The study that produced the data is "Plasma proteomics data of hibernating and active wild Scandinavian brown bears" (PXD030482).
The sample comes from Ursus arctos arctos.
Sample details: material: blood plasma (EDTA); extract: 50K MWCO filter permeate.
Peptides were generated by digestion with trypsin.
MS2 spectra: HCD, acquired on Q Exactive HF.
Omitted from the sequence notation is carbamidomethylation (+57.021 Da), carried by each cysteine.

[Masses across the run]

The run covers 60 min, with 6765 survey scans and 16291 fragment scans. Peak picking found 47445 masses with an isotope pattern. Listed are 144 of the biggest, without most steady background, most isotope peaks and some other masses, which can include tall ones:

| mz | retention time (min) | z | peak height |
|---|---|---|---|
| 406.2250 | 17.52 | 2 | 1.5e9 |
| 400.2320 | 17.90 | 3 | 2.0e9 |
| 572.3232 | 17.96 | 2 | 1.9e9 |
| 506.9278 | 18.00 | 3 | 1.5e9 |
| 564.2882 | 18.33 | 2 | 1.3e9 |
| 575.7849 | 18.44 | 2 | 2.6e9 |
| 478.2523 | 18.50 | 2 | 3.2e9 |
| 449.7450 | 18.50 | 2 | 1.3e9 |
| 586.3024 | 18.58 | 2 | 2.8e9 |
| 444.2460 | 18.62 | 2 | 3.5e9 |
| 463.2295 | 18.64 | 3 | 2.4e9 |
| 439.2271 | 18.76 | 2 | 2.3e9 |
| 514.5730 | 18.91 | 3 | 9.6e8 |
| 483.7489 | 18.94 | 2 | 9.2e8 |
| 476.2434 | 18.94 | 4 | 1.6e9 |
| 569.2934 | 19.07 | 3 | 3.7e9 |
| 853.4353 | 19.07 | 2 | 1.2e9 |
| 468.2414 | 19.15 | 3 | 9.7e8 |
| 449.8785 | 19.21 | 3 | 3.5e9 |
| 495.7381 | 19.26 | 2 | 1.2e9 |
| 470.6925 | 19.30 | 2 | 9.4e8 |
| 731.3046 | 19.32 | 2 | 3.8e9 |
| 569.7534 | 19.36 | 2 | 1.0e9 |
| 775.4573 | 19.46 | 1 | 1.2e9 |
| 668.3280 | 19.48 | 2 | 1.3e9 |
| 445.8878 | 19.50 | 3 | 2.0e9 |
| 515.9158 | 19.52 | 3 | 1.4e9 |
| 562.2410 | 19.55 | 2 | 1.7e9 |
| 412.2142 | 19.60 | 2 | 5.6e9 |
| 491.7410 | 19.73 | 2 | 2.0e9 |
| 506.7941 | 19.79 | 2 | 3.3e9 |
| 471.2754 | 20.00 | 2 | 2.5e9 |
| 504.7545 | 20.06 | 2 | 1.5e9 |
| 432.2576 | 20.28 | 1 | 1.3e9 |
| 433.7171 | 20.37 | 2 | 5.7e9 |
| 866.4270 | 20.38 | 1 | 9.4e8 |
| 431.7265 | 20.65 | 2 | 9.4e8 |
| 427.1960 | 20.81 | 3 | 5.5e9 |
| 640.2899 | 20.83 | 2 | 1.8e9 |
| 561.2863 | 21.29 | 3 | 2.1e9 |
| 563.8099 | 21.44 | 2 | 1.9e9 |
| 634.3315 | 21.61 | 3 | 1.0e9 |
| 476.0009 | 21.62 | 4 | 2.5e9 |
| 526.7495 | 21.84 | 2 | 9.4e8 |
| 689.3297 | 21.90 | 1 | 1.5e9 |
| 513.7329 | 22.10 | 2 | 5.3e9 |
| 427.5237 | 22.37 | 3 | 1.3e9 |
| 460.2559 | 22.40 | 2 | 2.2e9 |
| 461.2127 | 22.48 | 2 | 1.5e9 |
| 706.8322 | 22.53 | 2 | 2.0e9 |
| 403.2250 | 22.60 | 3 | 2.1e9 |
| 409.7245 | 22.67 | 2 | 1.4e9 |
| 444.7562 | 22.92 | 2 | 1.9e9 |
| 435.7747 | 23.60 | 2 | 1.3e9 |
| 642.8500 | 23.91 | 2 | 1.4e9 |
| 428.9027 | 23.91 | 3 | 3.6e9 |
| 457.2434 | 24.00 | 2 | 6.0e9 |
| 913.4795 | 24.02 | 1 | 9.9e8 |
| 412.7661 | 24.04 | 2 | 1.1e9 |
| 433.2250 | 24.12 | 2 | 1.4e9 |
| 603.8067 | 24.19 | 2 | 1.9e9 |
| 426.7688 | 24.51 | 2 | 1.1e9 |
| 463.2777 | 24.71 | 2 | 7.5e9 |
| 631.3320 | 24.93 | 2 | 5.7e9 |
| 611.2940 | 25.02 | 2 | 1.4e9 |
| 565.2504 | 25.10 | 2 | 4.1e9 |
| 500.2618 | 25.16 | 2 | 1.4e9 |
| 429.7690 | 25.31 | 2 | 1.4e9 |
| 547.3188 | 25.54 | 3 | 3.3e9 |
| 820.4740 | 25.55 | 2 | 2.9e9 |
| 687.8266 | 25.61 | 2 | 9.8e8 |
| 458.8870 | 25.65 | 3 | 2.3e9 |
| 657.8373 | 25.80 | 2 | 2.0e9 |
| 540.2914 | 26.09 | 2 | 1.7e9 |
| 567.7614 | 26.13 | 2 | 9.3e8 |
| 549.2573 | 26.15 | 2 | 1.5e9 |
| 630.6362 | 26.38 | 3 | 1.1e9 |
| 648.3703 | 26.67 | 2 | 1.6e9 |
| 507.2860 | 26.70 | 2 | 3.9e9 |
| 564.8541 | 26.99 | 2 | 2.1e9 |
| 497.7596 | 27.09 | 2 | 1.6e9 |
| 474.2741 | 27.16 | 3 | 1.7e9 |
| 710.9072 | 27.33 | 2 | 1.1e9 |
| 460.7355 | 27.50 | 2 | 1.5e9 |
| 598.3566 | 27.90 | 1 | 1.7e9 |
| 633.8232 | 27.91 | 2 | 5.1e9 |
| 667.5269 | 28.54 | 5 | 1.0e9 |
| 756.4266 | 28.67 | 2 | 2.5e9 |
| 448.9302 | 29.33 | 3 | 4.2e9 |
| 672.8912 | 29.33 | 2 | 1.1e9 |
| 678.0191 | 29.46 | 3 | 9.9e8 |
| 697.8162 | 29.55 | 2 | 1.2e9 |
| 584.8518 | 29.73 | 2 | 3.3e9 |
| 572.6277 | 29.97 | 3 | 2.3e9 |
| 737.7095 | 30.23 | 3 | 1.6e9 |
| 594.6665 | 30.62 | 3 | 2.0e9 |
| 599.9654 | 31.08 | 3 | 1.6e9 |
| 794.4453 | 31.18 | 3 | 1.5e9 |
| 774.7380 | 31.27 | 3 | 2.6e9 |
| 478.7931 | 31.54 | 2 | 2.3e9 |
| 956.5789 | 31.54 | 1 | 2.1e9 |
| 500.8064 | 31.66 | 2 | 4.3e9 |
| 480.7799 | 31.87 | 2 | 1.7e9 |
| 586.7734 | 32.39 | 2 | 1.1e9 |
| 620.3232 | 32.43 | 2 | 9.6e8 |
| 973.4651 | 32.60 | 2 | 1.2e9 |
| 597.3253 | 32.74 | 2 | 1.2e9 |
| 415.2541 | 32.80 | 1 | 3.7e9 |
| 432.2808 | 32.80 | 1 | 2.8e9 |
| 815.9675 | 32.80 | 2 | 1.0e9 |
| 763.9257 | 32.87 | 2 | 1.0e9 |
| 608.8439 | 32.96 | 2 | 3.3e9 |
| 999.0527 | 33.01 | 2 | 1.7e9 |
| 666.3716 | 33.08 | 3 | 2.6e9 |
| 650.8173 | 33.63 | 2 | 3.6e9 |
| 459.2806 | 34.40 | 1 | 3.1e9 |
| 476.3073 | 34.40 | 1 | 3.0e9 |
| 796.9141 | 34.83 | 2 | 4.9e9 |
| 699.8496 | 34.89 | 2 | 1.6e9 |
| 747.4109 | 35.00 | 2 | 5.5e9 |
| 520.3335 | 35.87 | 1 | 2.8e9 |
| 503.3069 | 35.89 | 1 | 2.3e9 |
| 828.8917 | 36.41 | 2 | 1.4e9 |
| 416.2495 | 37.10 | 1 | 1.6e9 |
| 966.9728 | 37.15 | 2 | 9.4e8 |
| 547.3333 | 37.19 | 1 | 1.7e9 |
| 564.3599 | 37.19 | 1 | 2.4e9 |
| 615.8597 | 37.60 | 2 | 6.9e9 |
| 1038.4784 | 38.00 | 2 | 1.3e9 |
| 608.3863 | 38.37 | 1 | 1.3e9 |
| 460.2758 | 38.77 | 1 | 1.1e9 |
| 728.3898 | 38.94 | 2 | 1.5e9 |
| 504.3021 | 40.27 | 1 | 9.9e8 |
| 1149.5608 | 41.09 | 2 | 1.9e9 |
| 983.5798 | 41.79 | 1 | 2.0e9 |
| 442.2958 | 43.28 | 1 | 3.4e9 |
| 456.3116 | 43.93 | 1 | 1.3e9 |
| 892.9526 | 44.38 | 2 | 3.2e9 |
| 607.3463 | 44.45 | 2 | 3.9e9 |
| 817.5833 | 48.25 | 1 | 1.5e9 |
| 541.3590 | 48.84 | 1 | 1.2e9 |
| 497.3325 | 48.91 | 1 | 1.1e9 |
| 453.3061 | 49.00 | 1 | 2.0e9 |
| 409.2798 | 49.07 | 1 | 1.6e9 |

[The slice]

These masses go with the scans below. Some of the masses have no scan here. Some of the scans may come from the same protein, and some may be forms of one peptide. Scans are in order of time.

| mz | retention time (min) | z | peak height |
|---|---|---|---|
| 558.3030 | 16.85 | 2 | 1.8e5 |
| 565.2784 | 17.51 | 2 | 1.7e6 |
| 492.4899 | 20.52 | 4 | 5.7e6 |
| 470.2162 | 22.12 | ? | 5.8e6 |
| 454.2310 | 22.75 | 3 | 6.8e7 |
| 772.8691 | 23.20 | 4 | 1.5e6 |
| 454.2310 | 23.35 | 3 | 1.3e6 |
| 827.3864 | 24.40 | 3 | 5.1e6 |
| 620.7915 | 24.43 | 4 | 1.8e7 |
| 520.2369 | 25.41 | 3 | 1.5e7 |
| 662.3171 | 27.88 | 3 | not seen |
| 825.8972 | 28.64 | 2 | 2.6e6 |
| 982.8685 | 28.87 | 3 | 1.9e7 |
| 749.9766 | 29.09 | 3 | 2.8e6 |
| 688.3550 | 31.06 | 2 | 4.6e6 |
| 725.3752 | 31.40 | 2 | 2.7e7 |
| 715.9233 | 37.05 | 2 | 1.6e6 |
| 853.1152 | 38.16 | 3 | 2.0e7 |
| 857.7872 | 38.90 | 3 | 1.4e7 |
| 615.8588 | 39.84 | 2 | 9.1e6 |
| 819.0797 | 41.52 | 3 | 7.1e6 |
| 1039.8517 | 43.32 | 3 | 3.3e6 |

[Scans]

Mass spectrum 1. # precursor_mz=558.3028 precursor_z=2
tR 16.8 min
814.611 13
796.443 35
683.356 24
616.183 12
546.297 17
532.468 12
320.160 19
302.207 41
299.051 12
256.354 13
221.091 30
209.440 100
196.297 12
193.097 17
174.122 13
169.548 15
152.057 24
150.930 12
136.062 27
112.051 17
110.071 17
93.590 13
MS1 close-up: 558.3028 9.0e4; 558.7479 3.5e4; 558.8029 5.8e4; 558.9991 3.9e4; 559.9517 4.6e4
Assignment: GYVLHENKR [high, 99%]
From: Complement C1s subcomponent (MASP2, A0A8M1H1R2, Ursus maritimus)
Ions assigned: {"imm(H)": 110.07, "a2": 193.10, "b2": 221.09, "b3": 320.16, "y4": 546.30, "y5": 683.36, "y6": 796.44}

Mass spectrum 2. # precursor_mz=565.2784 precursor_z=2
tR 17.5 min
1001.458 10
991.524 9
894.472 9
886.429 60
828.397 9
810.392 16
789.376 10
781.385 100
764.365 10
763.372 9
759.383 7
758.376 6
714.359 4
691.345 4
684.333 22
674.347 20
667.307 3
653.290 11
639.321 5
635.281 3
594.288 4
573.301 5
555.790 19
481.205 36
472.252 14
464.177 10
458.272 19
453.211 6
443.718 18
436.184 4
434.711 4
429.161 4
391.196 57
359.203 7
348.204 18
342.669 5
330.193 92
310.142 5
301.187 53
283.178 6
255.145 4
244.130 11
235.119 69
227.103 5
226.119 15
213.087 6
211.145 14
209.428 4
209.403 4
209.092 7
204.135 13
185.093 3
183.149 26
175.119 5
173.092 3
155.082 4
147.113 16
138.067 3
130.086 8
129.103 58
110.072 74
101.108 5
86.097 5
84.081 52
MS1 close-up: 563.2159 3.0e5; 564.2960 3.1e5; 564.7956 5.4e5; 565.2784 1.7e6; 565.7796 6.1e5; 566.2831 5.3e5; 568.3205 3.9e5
Assignment: KDPDTDVSPR [high, 99%]
From: Corticosteroid-binding globulin (Serpina6, B2D1U1, Ursus arctos)
Ions assigned: {"imm(K-NH3)": 84.08, "a1": 101.11, "y1": 175.12, "b2-H2O": 226.12, "b2-NH3": 227.10, "b2": 244.13, "y2-NH3": 255.15, "y3": 359.20, "y8-H2O(2+)": 434.71, "y8(2+)": 443.72, "y4": 458.27, "y5": 573.30, "y6": 674.35, "y7": 789.38, "y8": 886.43, "y9": 1001.46}

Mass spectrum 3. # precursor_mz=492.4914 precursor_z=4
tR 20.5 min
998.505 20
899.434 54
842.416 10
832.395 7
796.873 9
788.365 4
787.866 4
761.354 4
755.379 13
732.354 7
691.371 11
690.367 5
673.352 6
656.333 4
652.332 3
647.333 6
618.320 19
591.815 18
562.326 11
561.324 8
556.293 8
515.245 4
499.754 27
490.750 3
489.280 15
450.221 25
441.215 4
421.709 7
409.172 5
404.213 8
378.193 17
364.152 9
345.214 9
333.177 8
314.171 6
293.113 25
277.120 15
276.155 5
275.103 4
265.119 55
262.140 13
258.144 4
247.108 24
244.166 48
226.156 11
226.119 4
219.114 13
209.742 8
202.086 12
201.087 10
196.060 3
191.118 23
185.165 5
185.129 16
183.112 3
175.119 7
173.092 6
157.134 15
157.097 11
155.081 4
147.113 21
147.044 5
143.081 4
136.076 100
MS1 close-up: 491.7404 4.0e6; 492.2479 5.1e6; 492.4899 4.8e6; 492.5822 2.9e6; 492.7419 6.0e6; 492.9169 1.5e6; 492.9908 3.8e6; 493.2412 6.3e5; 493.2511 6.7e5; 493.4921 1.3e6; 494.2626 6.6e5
Assignment: no confident match

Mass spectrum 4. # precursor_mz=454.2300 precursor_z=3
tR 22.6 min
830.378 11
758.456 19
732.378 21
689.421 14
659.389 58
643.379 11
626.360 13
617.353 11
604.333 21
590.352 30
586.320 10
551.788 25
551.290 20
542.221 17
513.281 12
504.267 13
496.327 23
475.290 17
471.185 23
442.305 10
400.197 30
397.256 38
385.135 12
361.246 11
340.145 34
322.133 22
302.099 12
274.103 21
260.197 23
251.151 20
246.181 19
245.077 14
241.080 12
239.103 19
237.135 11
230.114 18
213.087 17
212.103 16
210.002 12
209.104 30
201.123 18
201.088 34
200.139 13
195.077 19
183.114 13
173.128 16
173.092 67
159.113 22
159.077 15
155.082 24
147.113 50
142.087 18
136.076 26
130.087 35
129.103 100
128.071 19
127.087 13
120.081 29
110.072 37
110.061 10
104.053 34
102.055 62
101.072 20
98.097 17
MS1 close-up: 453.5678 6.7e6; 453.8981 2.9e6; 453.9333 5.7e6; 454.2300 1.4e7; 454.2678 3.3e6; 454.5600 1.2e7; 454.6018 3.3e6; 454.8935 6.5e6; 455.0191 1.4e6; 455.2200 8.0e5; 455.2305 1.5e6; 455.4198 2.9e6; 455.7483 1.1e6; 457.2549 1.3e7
Assignment: AETGDEVYVHLK [high, 99%]
From: ferroxidase (CP, A0A452QU26, Ursus americanus)
Ions assigned: {"imm(E)": 102.06, "imm(H)": 110.07, "y1-H2O": 129.10, "y1-NH3": 130.09, "imm(Y)": 136.08, "y1": 147.11, "a2": 173.09, "b2": 201.09, "y2": 260.20, "internal TGD": 274.10, "internal GDE": 302.10, "y3": 397.26, "internal YVH": 400.20, "y4": 496.33, "internal YVHL": 513.28, "y5": 659.39, "y6": 758.46}
Probably co-isolated: HAMMAQVTQTLK, 3+, precursor 453.57. Ions: b2 209.10, b3 340.15, y3 361.25, b4 471.19, b5 542.22, y5 590.35, y6 689.42

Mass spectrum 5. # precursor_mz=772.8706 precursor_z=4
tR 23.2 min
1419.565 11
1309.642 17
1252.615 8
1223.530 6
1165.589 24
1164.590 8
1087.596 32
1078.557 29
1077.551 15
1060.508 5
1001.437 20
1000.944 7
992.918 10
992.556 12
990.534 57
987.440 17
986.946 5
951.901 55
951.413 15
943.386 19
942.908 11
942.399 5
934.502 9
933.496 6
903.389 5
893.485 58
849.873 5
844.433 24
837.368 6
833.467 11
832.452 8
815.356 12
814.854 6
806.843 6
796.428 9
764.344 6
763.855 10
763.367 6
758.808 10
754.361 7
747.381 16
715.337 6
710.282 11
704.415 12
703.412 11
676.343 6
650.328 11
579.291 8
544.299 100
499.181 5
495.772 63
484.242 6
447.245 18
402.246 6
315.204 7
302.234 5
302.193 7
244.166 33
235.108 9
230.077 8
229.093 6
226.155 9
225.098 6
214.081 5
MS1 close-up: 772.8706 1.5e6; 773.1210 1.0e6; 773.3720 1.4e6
Assignment: N[+0.9840]NEGTYYTSHHNPLSEGVPPPSASHVAPK [low, 40%]; alternatively NN[+0.9840]EGTYYTSHHNPLSEGVPPPSASHVAPK [very low, 25%]; alternatively NNEGTYYTSHHN[+0.9840]PLSEGVPPPSASHVAPK [very low, 20%]
Positional isomers that this scan does not fully resolve.
From: ferroxidase (CP, A0A452QU26, Ursus americanus), if the peptide is right
Ions assigned under the best match: {"internal SH": 225.10, "y2-H2O": 226.16, "b2": 230.08, "y2": 244.17, "y3": 315.20, "y9(2+)": 447.25, "internal PLSEG": 484.24, "y10(2+)": 495.77, "b5-H2O": 499.18, "y11(2+)": 544.30, "internal PSASHV": 579.29, "b12(2+)": 710.28, "b13(2+)": 758.81, "y8": 796.43, "b14-NH3(2+)": 806.84, "b14(2+)": 815.36, "b15-H2O(2+)": 849.87, "y9": 893.49, "b17-NH3(2+)": 943.39, "b17(2+)": 951.90, "y10": 990.53, "b18-NH3(2+)": 992.92, "b18(2+)": 1001.44, "y11": 1087.60, "b12": 1419.57}

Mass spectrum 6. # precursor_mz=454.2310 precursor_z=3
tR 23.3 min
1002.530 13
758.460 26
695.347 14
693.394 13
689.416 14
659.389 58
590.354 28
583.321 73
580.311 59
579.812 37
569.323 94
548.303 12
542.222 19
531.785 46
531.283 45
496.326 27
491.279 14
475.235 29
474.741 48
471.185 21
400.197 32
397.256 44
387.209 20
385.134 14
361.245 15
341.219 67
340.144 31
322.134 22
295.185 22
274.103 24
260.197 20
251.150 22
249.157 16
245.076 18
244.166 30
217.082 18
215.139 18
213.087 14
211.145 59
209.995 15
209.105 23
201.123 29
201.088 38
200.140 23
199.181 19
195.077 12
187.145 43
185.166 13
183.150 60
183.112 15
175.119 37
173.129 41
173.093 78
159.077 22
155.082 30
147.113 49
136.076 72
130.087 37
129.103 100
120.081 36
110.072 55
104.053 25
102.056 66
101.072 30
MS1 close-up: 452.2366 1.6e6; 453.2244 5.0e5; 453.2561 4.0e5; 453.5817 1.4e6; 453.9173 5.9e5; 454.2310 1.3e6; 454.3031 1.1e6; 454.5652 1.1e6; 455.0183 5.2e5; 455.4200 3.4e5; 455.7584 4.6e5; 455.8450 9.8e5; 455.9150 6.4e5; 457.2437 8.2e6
Same precursor as scan 4. Recurring here: that scan's b2, y1, y2, y3, y4, y5 and y6.
Assignment: AETGDEVYVHLK [high, 99%]
From: ferroxidase (CP, A0A452QU26, Ursus americanus)
Ions assigned: {"imm(E)": 102.06, "imm(H)": 110.07, "y1-H2O": 129.10, "y1-NH3": 130.09, "imm(Y)": 136.08, "y1": 147.11, "a2": 173.09, "b2": 201.09, "y2": 260.20, "internal TGD": 274.10, "y3": 397.26, "internal YVH": 400.20, "y4": 496.33, "y5": 659.39, "y6": 758.46, "y8": 1002.53}

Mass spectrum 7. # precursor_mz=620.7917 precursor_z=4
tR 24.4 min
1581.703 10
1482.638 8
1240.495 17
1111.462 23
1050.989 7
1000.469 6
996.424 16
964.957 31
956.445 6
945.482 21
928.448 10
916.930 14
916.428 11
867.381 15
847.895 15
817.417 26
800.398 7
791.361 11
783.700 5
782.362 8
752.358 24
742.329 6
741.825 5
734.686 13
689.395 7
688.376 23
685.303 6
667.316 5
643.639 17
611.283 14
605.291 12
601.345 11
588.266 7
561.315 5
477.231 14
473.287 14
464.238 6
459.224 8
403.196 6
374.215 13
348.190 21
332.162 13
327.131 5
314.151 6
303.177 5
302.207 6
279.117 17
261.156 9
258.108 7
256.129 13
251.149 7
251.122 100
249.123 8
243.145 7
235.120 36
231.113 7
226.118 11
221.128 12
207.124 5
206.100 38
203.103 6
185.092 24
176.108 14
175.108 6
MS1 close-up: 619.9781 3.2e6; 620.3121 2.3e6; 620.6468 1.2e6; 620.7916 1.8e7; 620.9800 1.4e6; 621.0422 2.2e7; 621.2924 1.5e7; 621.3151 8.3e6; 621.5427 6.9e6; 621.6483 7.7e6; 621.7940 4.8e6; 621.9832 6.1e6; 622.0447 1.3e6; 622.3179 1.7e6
Assignment: MFTTAPHLVNKEDEDFQESNK [high, 99%]
From: ferroxidase (CP, A0A452QU26, Ursus americanus)
Ions assigned: {"internal TT-CO": 175.11, "internal TT-H2O": 185.09, "internal TT": 203.10, "internal PH-CO": 207.12, "internal FT-CO": 221.13, "internal FT-H2O": 231.11, "internal PH": 235.12, "y2-H2O": 243.15, "internal FT": 249.12, "a2": 251.12, "internal HL": 251.15, "internal QE": 258.11, "y2": 261.16, "b2": 279.12, "y3": 348.19, "y4-H2O": 459.22, "y4": 477.23, "internal PHLVN": 561.32, "y5-NH3": 588.27, "y5": 605.29, "y15(3+)": 611.28, "y16(3+)": 643.64, "y17(3+)": 667.32, "y19(3+)": 734.69, "y12(2+)": 741.83, "y12(2+) iso1": 742.33, "y6": 752.36, "y13-H2O(2+)": 782.36, "y20(3+)": 783.70, "y13(2+)": 791.36, "y14(2+)": 847.90, "y7": 867.38, "y15(2+)": 916.43, "y15(2+) iso1": 916.93, "y16-NH3(2+)": 956.45, "y16(2+)": 964.96, "y8": 996.42, "y17(2+)": 1000.47, "y18(2+)": 1050.99, "y9": 1111.46, "y10": 1240.50, "y12": 1482.64, "y13": 1581.70}
Probably co-isolated: TAQDTLTSVQESQVAQR, 3+, precursor 621.31. Ions: y2 303.18, y3 374.22, y4 473.29, y5 601.35, y6 688.38, y7 817.42

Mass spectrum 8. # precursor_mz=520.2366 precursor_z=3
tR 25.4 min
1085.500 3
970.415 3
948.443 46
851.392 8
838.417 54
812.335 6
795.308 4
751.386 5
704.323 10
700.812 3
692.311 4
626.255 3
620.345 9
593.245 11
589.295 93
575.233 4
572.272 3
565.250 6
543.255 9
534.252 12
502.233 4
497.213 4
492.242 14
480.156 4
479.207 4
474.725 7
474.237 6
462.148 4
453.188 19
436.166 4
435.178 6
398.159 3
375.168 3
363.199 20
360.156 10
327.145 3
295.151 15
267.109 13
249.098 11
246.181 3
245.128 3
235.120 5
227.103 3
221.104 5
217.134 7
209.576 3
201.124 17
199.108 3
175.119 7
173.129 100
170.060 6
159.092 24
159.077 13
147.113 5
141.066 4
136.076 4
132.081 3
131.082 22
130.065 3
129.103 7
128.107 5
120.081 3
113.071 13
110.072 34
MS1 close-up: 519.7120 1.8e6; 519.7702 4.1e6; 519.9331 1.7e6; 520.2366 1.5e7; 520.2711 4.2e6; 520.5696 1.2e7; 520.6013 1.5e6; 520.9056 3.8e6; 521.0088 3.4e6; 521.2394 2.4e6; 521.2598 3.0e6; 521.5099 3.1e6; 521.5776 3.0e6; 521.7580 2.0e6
Assignment: GTWEHPFDPESTR [high, 99%]
From: Corticosteroid-binding globulin (Serpina6, B2D1U1, Ursus arctos)
Ions assigned: {"imm(H)": 110.07, "imm(F)": 120.08, "a2": 131.08, "b2-H2O": 141.07, "b2": 159.08, "imm(W)": 159.09, "y1": 175.12, "internal PE-CO": 199.11, "internal PF-CO": 217.13, "internal PE": 227.10, "internal HP": 235.12, "internal PF": 245.13, "internal EH-H2O": 249.10, "internal EH": 267.11, "y5(2+)": 295.15, "b3-H2O": 327.15, "internal PFD": 360.16, "y3": 363.20, "internal WEH-H2O": 435.18, "internal WEH": 453.19, "y8(2+)": 474.73, "y4": 492.24, "internal HPFD": 497.21, "y9-H2O(2+)": 534.25, "y9(2+)": 543.26, "y5-NH3": 572.27, "y5": 589.30, "b5-H2O": 593.25, "y11(2+)": 700.81, "y6": 704.32, "y7": 851.39, "y8": 948.44, "b8": 970.42, "y9": 1085.50}

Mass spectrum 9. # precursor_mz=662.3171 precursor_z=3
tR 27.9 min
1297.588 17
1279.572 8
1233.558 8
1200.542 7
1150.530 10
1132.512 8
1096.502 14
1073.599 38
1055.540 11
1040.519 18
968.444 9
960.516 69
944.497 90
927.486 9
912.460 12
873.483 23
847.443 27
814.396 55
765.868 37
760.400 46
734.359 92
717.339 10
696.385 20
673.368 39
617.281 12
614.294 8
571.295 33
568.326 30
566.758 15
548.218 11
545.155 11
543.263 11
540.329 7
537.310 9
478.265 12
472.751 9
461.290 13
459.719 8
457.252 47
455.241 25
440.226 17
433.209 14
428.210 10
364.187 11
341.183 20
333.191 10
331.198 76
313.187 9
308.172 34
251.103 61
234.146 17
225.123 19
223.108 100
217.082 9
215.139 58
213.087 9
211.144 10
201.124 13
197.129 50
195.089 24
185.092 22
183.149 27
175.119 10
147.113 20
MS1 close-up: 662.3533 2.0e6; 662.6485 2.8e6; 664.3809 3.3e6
Assignment: EIDPPSLHQEEMTFPSK [high, 99%]
From: Extracellular matrix protein 1 (ECM1, A0A452T9Z3, Ursus maritimus)
Ions assigned: {"y1": 147.11, "a2": 215.14, "b2-H2O": 225.12, "y2": 234.15, "y3-H2O": 313.19, "y3": 331.20, "internal TFPS": 433.21, "y4": 478.27, "y14(3+)": 543.26, "y10(2+)": 617.28, "y12(2+)": 717.34, "y13(2+)": 765.87, "y14(2+)": 814.40, "y8": 968.44, "y9": 1096.50, "y10": 1233.56}

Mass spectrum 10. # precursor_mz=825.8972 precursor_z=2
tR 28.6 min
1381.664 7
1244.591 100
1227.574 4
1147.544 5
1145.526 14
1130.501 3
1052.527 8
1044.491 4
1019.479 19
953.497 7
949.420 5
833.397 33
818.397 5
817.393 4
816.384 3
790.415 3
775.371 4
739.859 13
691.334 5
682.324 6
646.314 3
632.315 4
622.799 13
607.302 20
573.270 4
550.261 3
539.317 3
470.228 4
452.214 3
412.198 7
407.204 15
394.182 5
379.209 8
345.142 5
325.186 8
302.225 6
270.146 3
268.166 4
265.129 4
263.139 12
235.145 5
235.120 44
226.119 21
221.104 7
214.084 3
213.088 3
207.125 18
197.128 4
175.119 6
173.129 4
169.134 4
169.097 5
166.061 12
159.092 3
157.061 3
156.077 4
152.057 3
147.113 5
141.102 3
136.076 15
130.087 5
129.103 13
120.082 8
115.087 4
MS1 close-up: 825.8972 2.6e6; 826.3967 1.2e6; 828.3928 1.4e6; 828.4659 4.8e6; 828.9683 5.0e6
Assignment: TAPHPQWPEPMFGR [high, 99%]
From: Complement C1s subcomponent (MASP2, A0A8M1H1R2, Ursus maritimus)
Ions assigned: {"imm(F)": 120.08, "internal AP-CO": 141.10, "imm(W)": 159.09, "internal AP": 169.10, "y1": 175.12, "internal PH-CO": 207.13, "internal PQ": 226.12, "internal PH": 235.12, "b3": 270.15, "y3": 379.21, "b4": 407.20, "internal PQW": 412.20, "y5": 607.30, "y10(2+)": 622.80, "b6": 632.32, "internal PHPQW": 646.31, "y11-H2O(2+)": 682.32, "y11(2+)": 691.33, "y12(2+)": 739.86, "y13(2+)": 775.37, "precursor-NH3(2+)": 817.39, "b7": 818.40, "y7": 833.40, "y8": 1019.48, "b9": 1044.49, "y9-NH3": 1130.50, "y9": 1147.54, "y10-NH3": 1227.57, "y10": 1244.59, "y11": 1381.66}

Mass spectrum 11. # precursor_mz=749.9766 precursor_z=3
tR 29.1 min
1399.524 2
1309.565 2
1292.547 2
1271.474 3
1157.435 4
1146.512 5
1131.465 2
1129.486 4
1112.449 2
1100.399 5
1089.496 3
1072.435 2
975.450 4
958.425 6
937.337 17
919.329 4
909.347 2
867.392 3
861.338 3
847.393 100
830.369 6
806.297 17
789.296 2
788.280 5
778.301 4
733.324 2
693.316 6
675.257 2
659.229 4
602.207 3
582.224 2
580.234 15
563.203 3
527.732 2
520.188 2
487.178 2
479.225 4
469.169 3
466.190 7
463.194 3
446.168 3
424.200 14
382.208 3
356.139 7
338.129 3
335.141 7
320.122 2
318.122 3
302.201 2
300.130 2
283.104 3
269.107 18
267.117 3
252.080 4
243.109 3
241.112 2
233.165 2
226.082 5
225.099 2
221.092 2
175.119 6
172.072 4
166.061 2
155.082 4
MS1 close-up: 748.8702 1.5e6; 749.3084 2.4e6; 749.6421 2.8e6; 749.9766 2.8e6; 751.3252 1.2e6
Assignment: MHSMN[+0.9840]GFMYGNQPGLNMCR via the M+2 peak [fairly high, 90%]
From: ferroxidase (CP, A0A452QU26, Ursus americanus)
Ions assigned: {"internal PG": 155.08, "internal GN": 172.07, "y1": 175.12, "internal YG": 221.09, "internal HS": 225.10, "a2": 241.11, "internal NQ": 243.11, "b2": 269.11, "internal GNQ": 300.13, "y2-NH3": 318.12, "internal N[+0.9840]GF": 320.12, "b3-H2O": 338.13, "b3": 356.14, "internal PGLN": 382.21, "y7(2+)": 424.20, "internal YGNQ": 463.19, "y3": 466.19, "b8(2+)": 469.17, "b4": 487.18, "y4-NH3": 563.20, "y4": 580.23, "b5": 602.21, "b6": 659.23, "y5": 693.32, "a7": 778.30, "b7-H2O": 788.28, "b7": 806.30, "y7-NH3": 830.37, "y7": 847.39, "a8": 909.35, "b8-H2O": 919.33, "b8": 937.34, "y8-NH3": 958.43, "y8": 975.45, "y9": 1089.50, "b9": 1100.40, "y10-NH3": 1129.49, "y10": 1146.51, "b11": 1271.47, "y11-NH3": 1292.55, "b12": 1399.52}

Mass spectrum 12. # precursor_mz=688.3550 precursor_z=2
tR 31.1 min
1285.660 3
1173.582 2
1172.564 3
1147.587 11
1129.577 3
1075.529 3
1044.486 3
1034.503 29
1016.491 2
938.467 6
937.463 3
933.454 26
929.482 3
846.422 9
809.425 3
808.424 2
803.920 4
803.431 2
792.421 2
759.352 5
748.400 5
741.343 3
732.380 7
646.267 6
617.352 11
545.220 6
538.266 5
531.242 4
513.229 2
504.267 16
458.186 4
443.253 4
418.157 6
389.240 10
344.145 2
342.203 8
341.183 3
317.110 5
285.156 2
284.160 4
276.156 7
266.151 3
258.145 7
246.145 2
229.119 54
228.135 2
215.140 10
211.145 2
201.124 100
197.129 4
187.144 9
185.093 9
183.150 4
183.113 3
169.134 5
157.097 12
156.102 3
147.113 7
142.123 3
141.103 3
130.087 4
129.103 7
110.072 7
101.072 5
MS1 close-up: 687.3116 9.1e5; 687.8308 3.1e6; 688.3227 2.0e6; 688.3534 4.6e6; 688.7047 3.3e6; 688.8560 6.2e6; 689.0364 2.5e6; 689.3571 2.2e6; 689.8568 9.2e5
Assignment: DILTSNDIDIEK [high, 99%]
From: Apolipoprotein D (APOD, A0A452RAE8, Ursus americanus)
Ions assigned: {"y1-H2O": 129.10, "y1-NH3": 130.09, "y1": 147.11, "internal LT-CO": 187.14, "internal LT-H2O": 197.13, "a2": 201.12, "internal LT": 215.14, "b2": 229.12, "y2-H2O": 258.15, "y2": 276.16, "internal SND": 317.11, "b3": 342.20, "internal DID": 344.15, "y3": 389.24, "internal TSND": 418.16, "b4": 443.25, "internal NDID": 458.19, "y4": 504.27, "y5": 617.35, "y6": 732.38, "b7-H2O": 741.34, "b7": 759.35, "y7": 846.42, "y8": 933.45, "y9-H2O": 1016.49, "y9": 1034.50, "y10-H2O": 1129.58, "y10": 1147.59}

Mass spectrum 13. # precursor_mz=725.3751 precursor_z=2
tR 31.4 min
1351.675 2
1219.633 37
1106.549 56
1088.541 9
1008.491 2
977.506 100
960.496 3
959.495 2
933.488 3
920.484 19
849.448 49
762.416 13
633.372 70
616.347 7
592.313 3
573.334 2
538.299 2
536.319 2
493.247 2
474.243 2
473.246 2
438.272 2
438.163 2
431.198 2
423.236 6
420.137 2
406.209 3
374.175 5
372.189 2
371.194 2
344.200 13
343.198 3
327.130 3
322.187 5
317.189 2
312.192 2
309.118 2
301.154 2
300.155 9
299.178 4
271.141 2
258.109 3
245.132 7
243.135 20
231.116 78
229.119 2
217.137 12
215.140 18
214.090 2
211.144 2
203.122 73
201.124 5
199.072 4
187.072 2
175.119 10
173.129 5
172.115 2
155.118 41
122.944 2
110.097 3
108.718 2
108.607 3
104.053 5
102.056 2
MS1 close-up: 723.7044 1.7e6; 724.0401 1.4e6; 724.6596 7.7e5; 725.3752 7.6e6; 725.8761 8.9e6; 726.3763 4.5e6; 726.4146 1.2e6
Assignment: VMLEGASEPLTFR [high, 99%]
From: Corticosteroid-binding globulin (Serpina6, B2D1U1, Ursus arctos)
Ions assigned: {"imm(E)": 102.06, "imm(M)": 104.05, "y1": 175.12, "internal EG": 187.07, "a2": 203.12, "internal PL": 211.14, "internal LT": 215.14, "internal ML-CO": 217.14, "b2": 231.12, "internal LE": 243.14, "internal ML": 245.13, "internal EGA": 258.11, "internal LEG": 300.16, "internal PLT": 312.19, "y2": 322.19, "b3": 344.20, "internal LEGA": 371.19, "internal MLE": 374.18, "y3-NH3": 406.21, "y3": 423.24, "internal MLEG": 431.20, "b4": 473.25, "y4": 536.32, "y5-NH3": 616.35, "y5": 633.37, "y6": 762.42, "y7": 849.45, "y8": 920.48, "y9-H2O": 959.50, "y9": 977.51, "y10-H2O": 1088.54, "y10": 1106.55, "y11": 1219.63}

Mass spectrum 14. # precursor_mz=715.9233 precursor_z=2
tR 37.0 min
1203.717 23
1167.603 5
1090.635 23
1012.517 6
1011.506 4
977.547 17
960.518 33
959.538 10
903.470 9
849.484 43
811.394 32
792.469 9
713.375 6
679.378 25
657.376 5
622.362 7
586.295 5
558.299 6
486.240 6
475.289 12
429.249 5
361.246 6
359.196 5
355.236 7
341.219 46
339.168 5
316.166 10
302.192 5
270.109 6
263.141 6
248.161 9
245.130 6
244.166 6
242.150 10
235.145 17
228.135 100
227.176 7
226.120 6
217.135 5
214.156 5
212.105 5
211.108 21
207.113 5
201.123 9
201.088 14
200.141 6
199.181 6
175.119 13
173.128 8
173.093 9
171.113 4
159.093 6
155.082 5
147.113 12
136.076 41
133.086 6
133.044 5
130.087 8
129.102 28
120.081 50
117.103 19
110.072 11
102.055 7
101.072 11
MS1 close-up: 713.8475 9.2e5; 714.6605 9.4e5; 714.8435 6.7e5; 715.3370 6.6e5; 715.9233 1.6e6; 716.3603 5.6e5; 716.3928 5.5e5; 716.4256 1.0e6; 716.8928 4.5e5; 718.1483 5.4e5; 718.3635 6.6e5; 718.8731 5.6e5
Assignment: VQLLQGLGFNLTK [high, 99%]
From: Corticosteroid-binding globulin (Serpina6, B2D1U1, Ursus arctos)
Ions assigned: {"imm(Q)": 101.07, "imm(F)": 120.08, "y1-H2O": 129.10, "y1-NH3": 130.09, "y1": 147.11, "internal GL": 171.11, "internal LL-CO": 199.18, "a2": 200.14, "b2-NH3": 211.11, "internal QL-CO": 214.16, "internal LL": 227.18, "b2": 228.14, "internal QL": 242.15, "y2": 248.16, "b3": 341.22, "internal QLL": 355.24, "y3": 361.25, "y4": 475.29, "y5": 622.36, "y6": 679.38, "y7": 792.47, "y8": 849.48, "y9-H2O": 959.54, "y9-NH3": 960.52, "y9": 977.55, "y10": 1090.64, "y11": 1203.72}

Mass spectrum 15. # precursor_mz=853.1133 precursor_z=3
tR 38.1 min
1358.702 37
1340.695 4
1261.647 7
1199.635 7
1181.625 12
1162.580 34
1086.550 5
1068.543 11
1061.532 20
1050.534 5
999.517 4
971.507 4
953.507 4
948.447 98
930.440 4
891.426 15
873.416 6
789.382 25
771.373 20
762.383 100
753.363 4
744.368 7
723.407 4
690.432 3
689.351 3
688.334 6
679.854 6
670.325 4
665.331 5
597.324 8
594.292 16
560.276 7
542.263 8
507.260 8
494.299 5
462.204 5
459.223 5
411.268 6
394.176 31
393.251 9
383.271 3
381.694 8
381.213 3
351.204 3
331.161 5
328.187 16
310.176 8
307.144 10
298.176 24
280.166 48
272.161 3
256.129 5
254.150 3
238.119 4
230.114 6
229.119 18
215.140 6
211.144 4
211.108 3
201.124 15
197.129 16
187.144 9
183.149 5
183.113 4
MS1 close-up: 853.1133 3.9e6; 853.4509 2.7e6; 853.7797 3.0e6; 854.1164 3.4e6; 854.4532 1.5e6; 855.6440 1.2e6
Assignment: EVVMTQTPLSLPVTLGEPASISCK [high, 99%]
From: Ig-like domain-containing protein (A0A452R8L2, Ursus americanus)
Ions assigned: {"internal PL-CO": 183.15, "internal TL-CO": 187.14, "internal PV": 197.13, "a2": 201.12, "b2-H2O": 211.11, "internal PL": 211.14, "internal TL": 215.14, "b2": 229.12, "internal TQ": 230.11, "internal PAS-H2O": 238.12, "internal TLG-H2O": 254.15, "internal PAS": 256.13, "internal TLG": 272.16, "internal PLS-H2O": 280.17, "internal PLS": 298.18, "y2": 307.14, "b3-H2O": 310.18, "b3": 328.19, "internal TQT": 331.16, "y7(2+)": 381.69, "y3": 394.18, "b4": 459.22, "internal MTQT": 462.20, "y4": 507.26, "b5-H2O": 542.26, "b5": 560.28, "y5": 594.29, "internal PVTLGE": 597.32, "y6": 665.33, "b6-H2O": 670.33, "y13(2+)": 679.85, "b6": 688.33, "y7-H2O": 744.37, "y7": 762.38, "b7-H2O": 771.37, "b7": 789.38, "y8-H2O": 873.42, "y8": 891.43, "y9-H2O": 930.44, "y9": 948.45, "b9": 999.52, "y10": 1061.53, "b10-H2O": 1068.54, "b10": 1086.55, "y11": 1162.58, "b11-H2O": 1181.63, "b11": 1199.64, "y12": 1261.65, "y13-H2O": 1340.70, "y13": 1358.70}

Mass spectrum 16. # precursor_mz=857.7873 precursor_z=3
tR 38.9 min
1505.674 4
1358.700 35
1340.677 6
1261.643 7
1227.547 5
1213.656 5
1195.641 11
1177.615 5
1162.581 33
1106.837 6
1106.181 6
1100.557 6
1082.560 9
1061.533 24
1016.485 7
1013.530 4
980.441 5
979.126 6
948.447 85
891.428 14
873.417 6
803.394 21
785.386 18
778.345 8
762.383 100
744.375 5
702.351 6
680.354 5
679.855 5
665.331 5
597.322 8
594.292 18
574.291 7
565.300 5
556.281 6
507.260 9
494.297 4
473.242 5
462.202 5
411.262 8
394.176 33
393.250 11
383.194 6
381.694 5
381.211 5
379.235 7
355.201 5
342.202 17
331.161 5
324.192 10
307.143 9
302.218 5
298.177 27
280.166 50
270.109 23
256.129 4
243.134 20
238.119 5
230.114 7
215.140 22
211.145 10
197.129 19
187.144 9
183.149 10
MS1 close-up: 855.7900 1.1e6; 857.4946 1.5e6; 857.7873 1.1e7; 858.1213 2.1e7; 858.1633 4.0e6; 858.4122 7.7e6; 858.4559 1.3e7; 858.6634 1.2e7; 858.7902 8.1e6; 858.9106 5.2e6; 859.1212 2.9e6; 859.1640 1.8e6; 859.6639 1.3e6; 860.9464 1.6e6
Assignment: EIVMTQTPLSLPVTLGEPASISCK [high, 99%]
From: a variant or close relative of Ig-like domain-containing protein (A0A452R8L2, Ursus americanus)
Ions assigned: {"internal PL-CO": 183.15, "internal PV": 197.13, "internal PL": 211.15, "a2": 215.14, "internal TQ": 230.11, "internal PAS-H2O": 238.12, "b2": 243.13, "internal PAS": 256.13, "internal PLS-H2O": 280.17, "internal PLS": 298.18, "y2": 307.14, "b3-H2O": 324.19, "internal TQT": 331.16, "b3": 342.20, "y7(2+)": 381.69, "y3": 394.18, "internal PLSL": 411.26, "internal MTQT": 462.20, "b4": 473.24, "y4": 507.26, "b5-H2O": 556.28, "b5": 574.29, "y5": 594.29, "internal PVTLGE": 597.32, "y6": 665.33, "y13(2+)": 679.86, "y13(2+) iso1": 680.35, "b6": 702.35, "y7-H2O": 744.38, "y7": 762.38, "b7-H2O": 785.39, "b7": 803.39, "y8-H2O": 873.42, "y8": 891.43, "y9": 948.45, "b9": 1013.53, "y10": 1061.53, "b10-H2O": 1082.56, "b10": 1100.56, "y11": 1162.58, "b11-H2O": 1195.64, "b11": 1213.66, "y12": 1261.64, "y13-H2O": 1340.68, "y13": 1358.70}

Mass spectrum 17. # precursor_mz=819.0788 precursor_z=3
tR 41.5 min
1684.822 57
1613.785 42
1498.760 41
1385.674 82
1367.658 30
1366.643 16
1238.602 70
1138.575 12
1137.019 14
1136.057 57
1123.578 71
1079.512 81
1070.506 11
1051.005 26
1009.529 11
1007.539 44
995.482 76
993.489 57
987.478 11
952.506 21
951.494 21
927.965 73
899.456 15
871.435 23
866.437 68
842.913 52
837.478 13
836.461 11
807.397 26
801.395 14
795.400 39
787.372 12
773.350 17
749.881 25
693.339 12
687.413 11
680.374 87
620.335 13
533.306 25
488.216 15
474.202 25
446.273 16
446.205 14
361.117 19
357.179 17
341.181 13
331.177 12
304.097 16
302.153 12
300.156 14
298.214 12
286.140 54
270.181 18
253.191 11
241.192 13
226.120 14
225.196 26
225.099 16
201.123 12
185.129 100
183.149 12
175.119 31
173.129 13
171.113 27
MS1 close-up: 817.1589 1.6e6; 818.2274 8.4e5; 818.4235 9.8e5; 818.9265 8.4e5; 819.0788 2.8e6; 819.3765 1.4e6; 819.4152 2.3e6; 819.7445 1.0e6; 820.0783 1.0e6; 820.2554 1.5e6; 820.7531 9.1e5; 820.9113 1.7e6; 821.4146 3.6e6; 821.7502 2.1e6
Assignment: AILGDMGIADLFDKEADFSGITR [high, 99%]
From: Corticosteroid-binding globulin (Serpina6, B2D1U1, Ursus arctos)
Ions assigned: {"internal LG": 171.11, "y1": 175.12, "b2": 185.13, "internal LGD": 286.14, "b3": 298.21, "internal IAD": 300.16, "internal MGI": 302.15, "internal GDM": 304.10, "internal GIAD": 357.18, "internal GDMG": 361.12, "y4": 446.27, "y5": 533.31, "y6": 680.37, "y12(2+)": 693.34, "y13(2+)": 749.88, "y7": 795.40, "y14(2+)": 807.40, "y15(2+)": 842.91, "y8": 866.44, "y16(2+)": 899.46, "y17(2+)": 927.97, "y18(2+)": 993.49, "y9": 995.48, "y19(2+)": 1051.01, "y20-H2O(2+)": 1070.51, "y20(2+)": 1079.51, "y10": 1123.58, "y21(2+)": 1136.06, "y11": 1238.60, "y12-H2O": 1367.66, "y12": 1385.67, "y13": 1498.76, "y14": 1613.79, "y15": 1684.82}

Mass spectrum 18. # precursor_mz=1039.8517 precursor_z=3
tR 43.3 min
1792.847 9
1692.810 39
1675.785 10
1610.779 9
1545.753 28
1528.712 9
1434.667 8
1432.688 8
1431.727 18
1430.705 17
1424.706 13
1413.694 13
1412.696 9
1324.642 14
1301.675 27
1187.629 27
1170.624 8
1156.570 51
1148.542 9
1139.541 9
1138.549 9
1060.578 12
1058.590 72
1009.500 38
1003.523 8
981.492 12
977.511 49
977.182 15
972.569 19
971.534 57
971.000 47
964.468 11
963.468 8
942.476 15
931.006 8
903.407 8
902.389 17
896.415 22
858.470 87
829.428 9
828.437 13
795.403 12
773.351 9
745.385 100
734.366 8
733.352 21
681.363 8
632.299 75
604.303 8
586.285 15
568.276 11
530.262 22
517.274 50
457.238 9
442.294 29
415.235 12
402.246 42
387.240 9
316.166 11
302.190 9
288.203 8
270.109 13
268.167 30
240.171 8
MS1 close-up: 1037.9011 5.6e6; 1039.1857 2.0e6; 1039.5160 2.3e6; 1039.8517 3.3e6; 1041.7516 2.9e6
Assignment: DVNKEFYLFPAVFDENESLLLDDNIR via the M+2 peak [high, 99%]
From: ferroxidase (CP, A0A452QU26, Ursus americanus)
Ions assigned: {"internal PAV": 268.17, "y2": 288.20, "internal FPA": 316.17, "y3": 402.25, "internal FPAV": 415.24, "b4": 457.24, "y4": 517.27, "internal PAVFD": 530.26, "b5-H2O": 568.28, "b5": 586.29, "y5": 632.30, "b6": 733.35, "y6": 745.39, "y7": 858.47, "b7": 896.42, "b8": 1009.50, "y9": 1058.59, "b9-H2O": 1138.55, "b9-NH3": 1139.54, "b9": 1156.57, "y10": 1187.63, "y11": 1301.68, "y12-H2O": 1412.70, "y12-NH3": 1413.69, "y12": 1430.71, "y13-NH3": 1528.71, "y13": 1545.75, "y14-NH3": 1675.79, "y14": 1692.81}

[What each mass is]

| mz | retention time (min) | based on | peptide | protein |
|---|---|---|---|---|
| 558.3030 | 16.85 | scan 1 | GYVLHENKR | MASP2 |
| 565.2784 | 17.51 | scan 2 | KDPDTDVSPR | Serpina6 |
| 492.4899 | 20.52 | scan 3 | unassigned | - |
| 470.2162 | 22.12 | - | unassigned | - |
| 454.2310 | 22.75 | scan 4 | AETGDEVYVHLK | ferroxidase (A0A452QU26) |
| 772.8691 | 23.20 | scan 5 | N[+0.9840]NEGTYYTSHHNPLSEGVPPPSASHVAPK (only a guess) | ferroxidase (A0A452QU26), if the peptide is right |
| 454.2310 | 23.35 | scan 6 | AETGDEVYVHLK | ferroxidase (A0A452QU26) |
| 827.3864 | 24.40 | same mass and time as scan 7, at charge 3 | MFTTAPHLVNKEDEDFQESNK | ferroxidase (A0A452QU26) |
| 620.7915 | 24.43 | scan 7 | MFTTAPHLVNKEDEDFQESNK | ferroxidase (A0A452QU26) |
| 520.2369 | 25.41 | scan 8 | GTWEHPFDPESTR | Serpina6 |
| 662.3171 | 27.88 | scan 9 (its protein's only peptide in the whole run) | EIDPPSLHQEEMTFPSK | ECM1 (rests on one peptide) |
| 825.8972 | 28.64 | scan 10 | TAPHPQWPEPMFGR | MASP2 |
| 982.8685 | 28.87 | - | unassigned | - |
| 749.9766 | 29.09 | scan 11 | MHSMN[+0.9840]GFMYGNQPGLNMCR via the M+2 peak | ferroxidase (A0A452QU26) |
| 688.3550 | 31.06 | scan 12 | DILTSNDIDIEK | APOD |
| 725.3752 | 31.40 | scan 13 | VMLEGASEPLTFR | Serpina6 |
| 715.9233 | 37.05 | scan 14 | VQLLQGLGFNLTK | Serpina6 |
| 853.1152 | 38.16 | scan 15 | EVVMTQTPLSLPVTLGEPASISCK | Ig-like domain-containing protein (A0A452R8L2) |
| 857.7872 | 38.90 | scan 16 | EIVMTQTPLSLPVTLGEPASISCK | a variant or close relative of Ig-like domain-containing protein (A0A452R8L2) |
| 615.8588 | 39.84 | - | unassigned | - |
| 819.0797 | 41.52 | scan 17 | AILGDMGIADLFDKEADFSGITR | Serpina6 |
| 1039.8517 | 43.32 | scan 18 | DVNKEFYLFPAVFDENESLLLDDNIR via the M+2 peak | ferroxidase (A0A452QU26) |

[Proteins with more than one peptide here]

- Scans 1 and 10: 2 peptides of Complement C1s subcomponent (MASP2, A0A8M1H1R2, Ursus maritimus). These scans cover residues 59-72 and 213-221 of its 729 residues.
- Scans 2, 8, 13, 14 and 17: 5 peptides of Corticosteroid-binding globulin (Serpina6, B2D1U1, Ursus arctos). These scans cover residues 23-32, 86-98, 205-217, 314-336 and 366-378 of its 405 residues.
- Scans 4, 6, 7, 11 and 18: 4 peptides of ferroxidase (CP, A0A452QU26, Ursus americanus). These scans cover residues 98-109 and 564-629 of its 1056 residues. Scan 5 may belong here too.
- Scans 15 and 16: 2 peptides of Ig-like domain-containing protein (A0A452R8L2, Ursus americanus) or of its close relatives.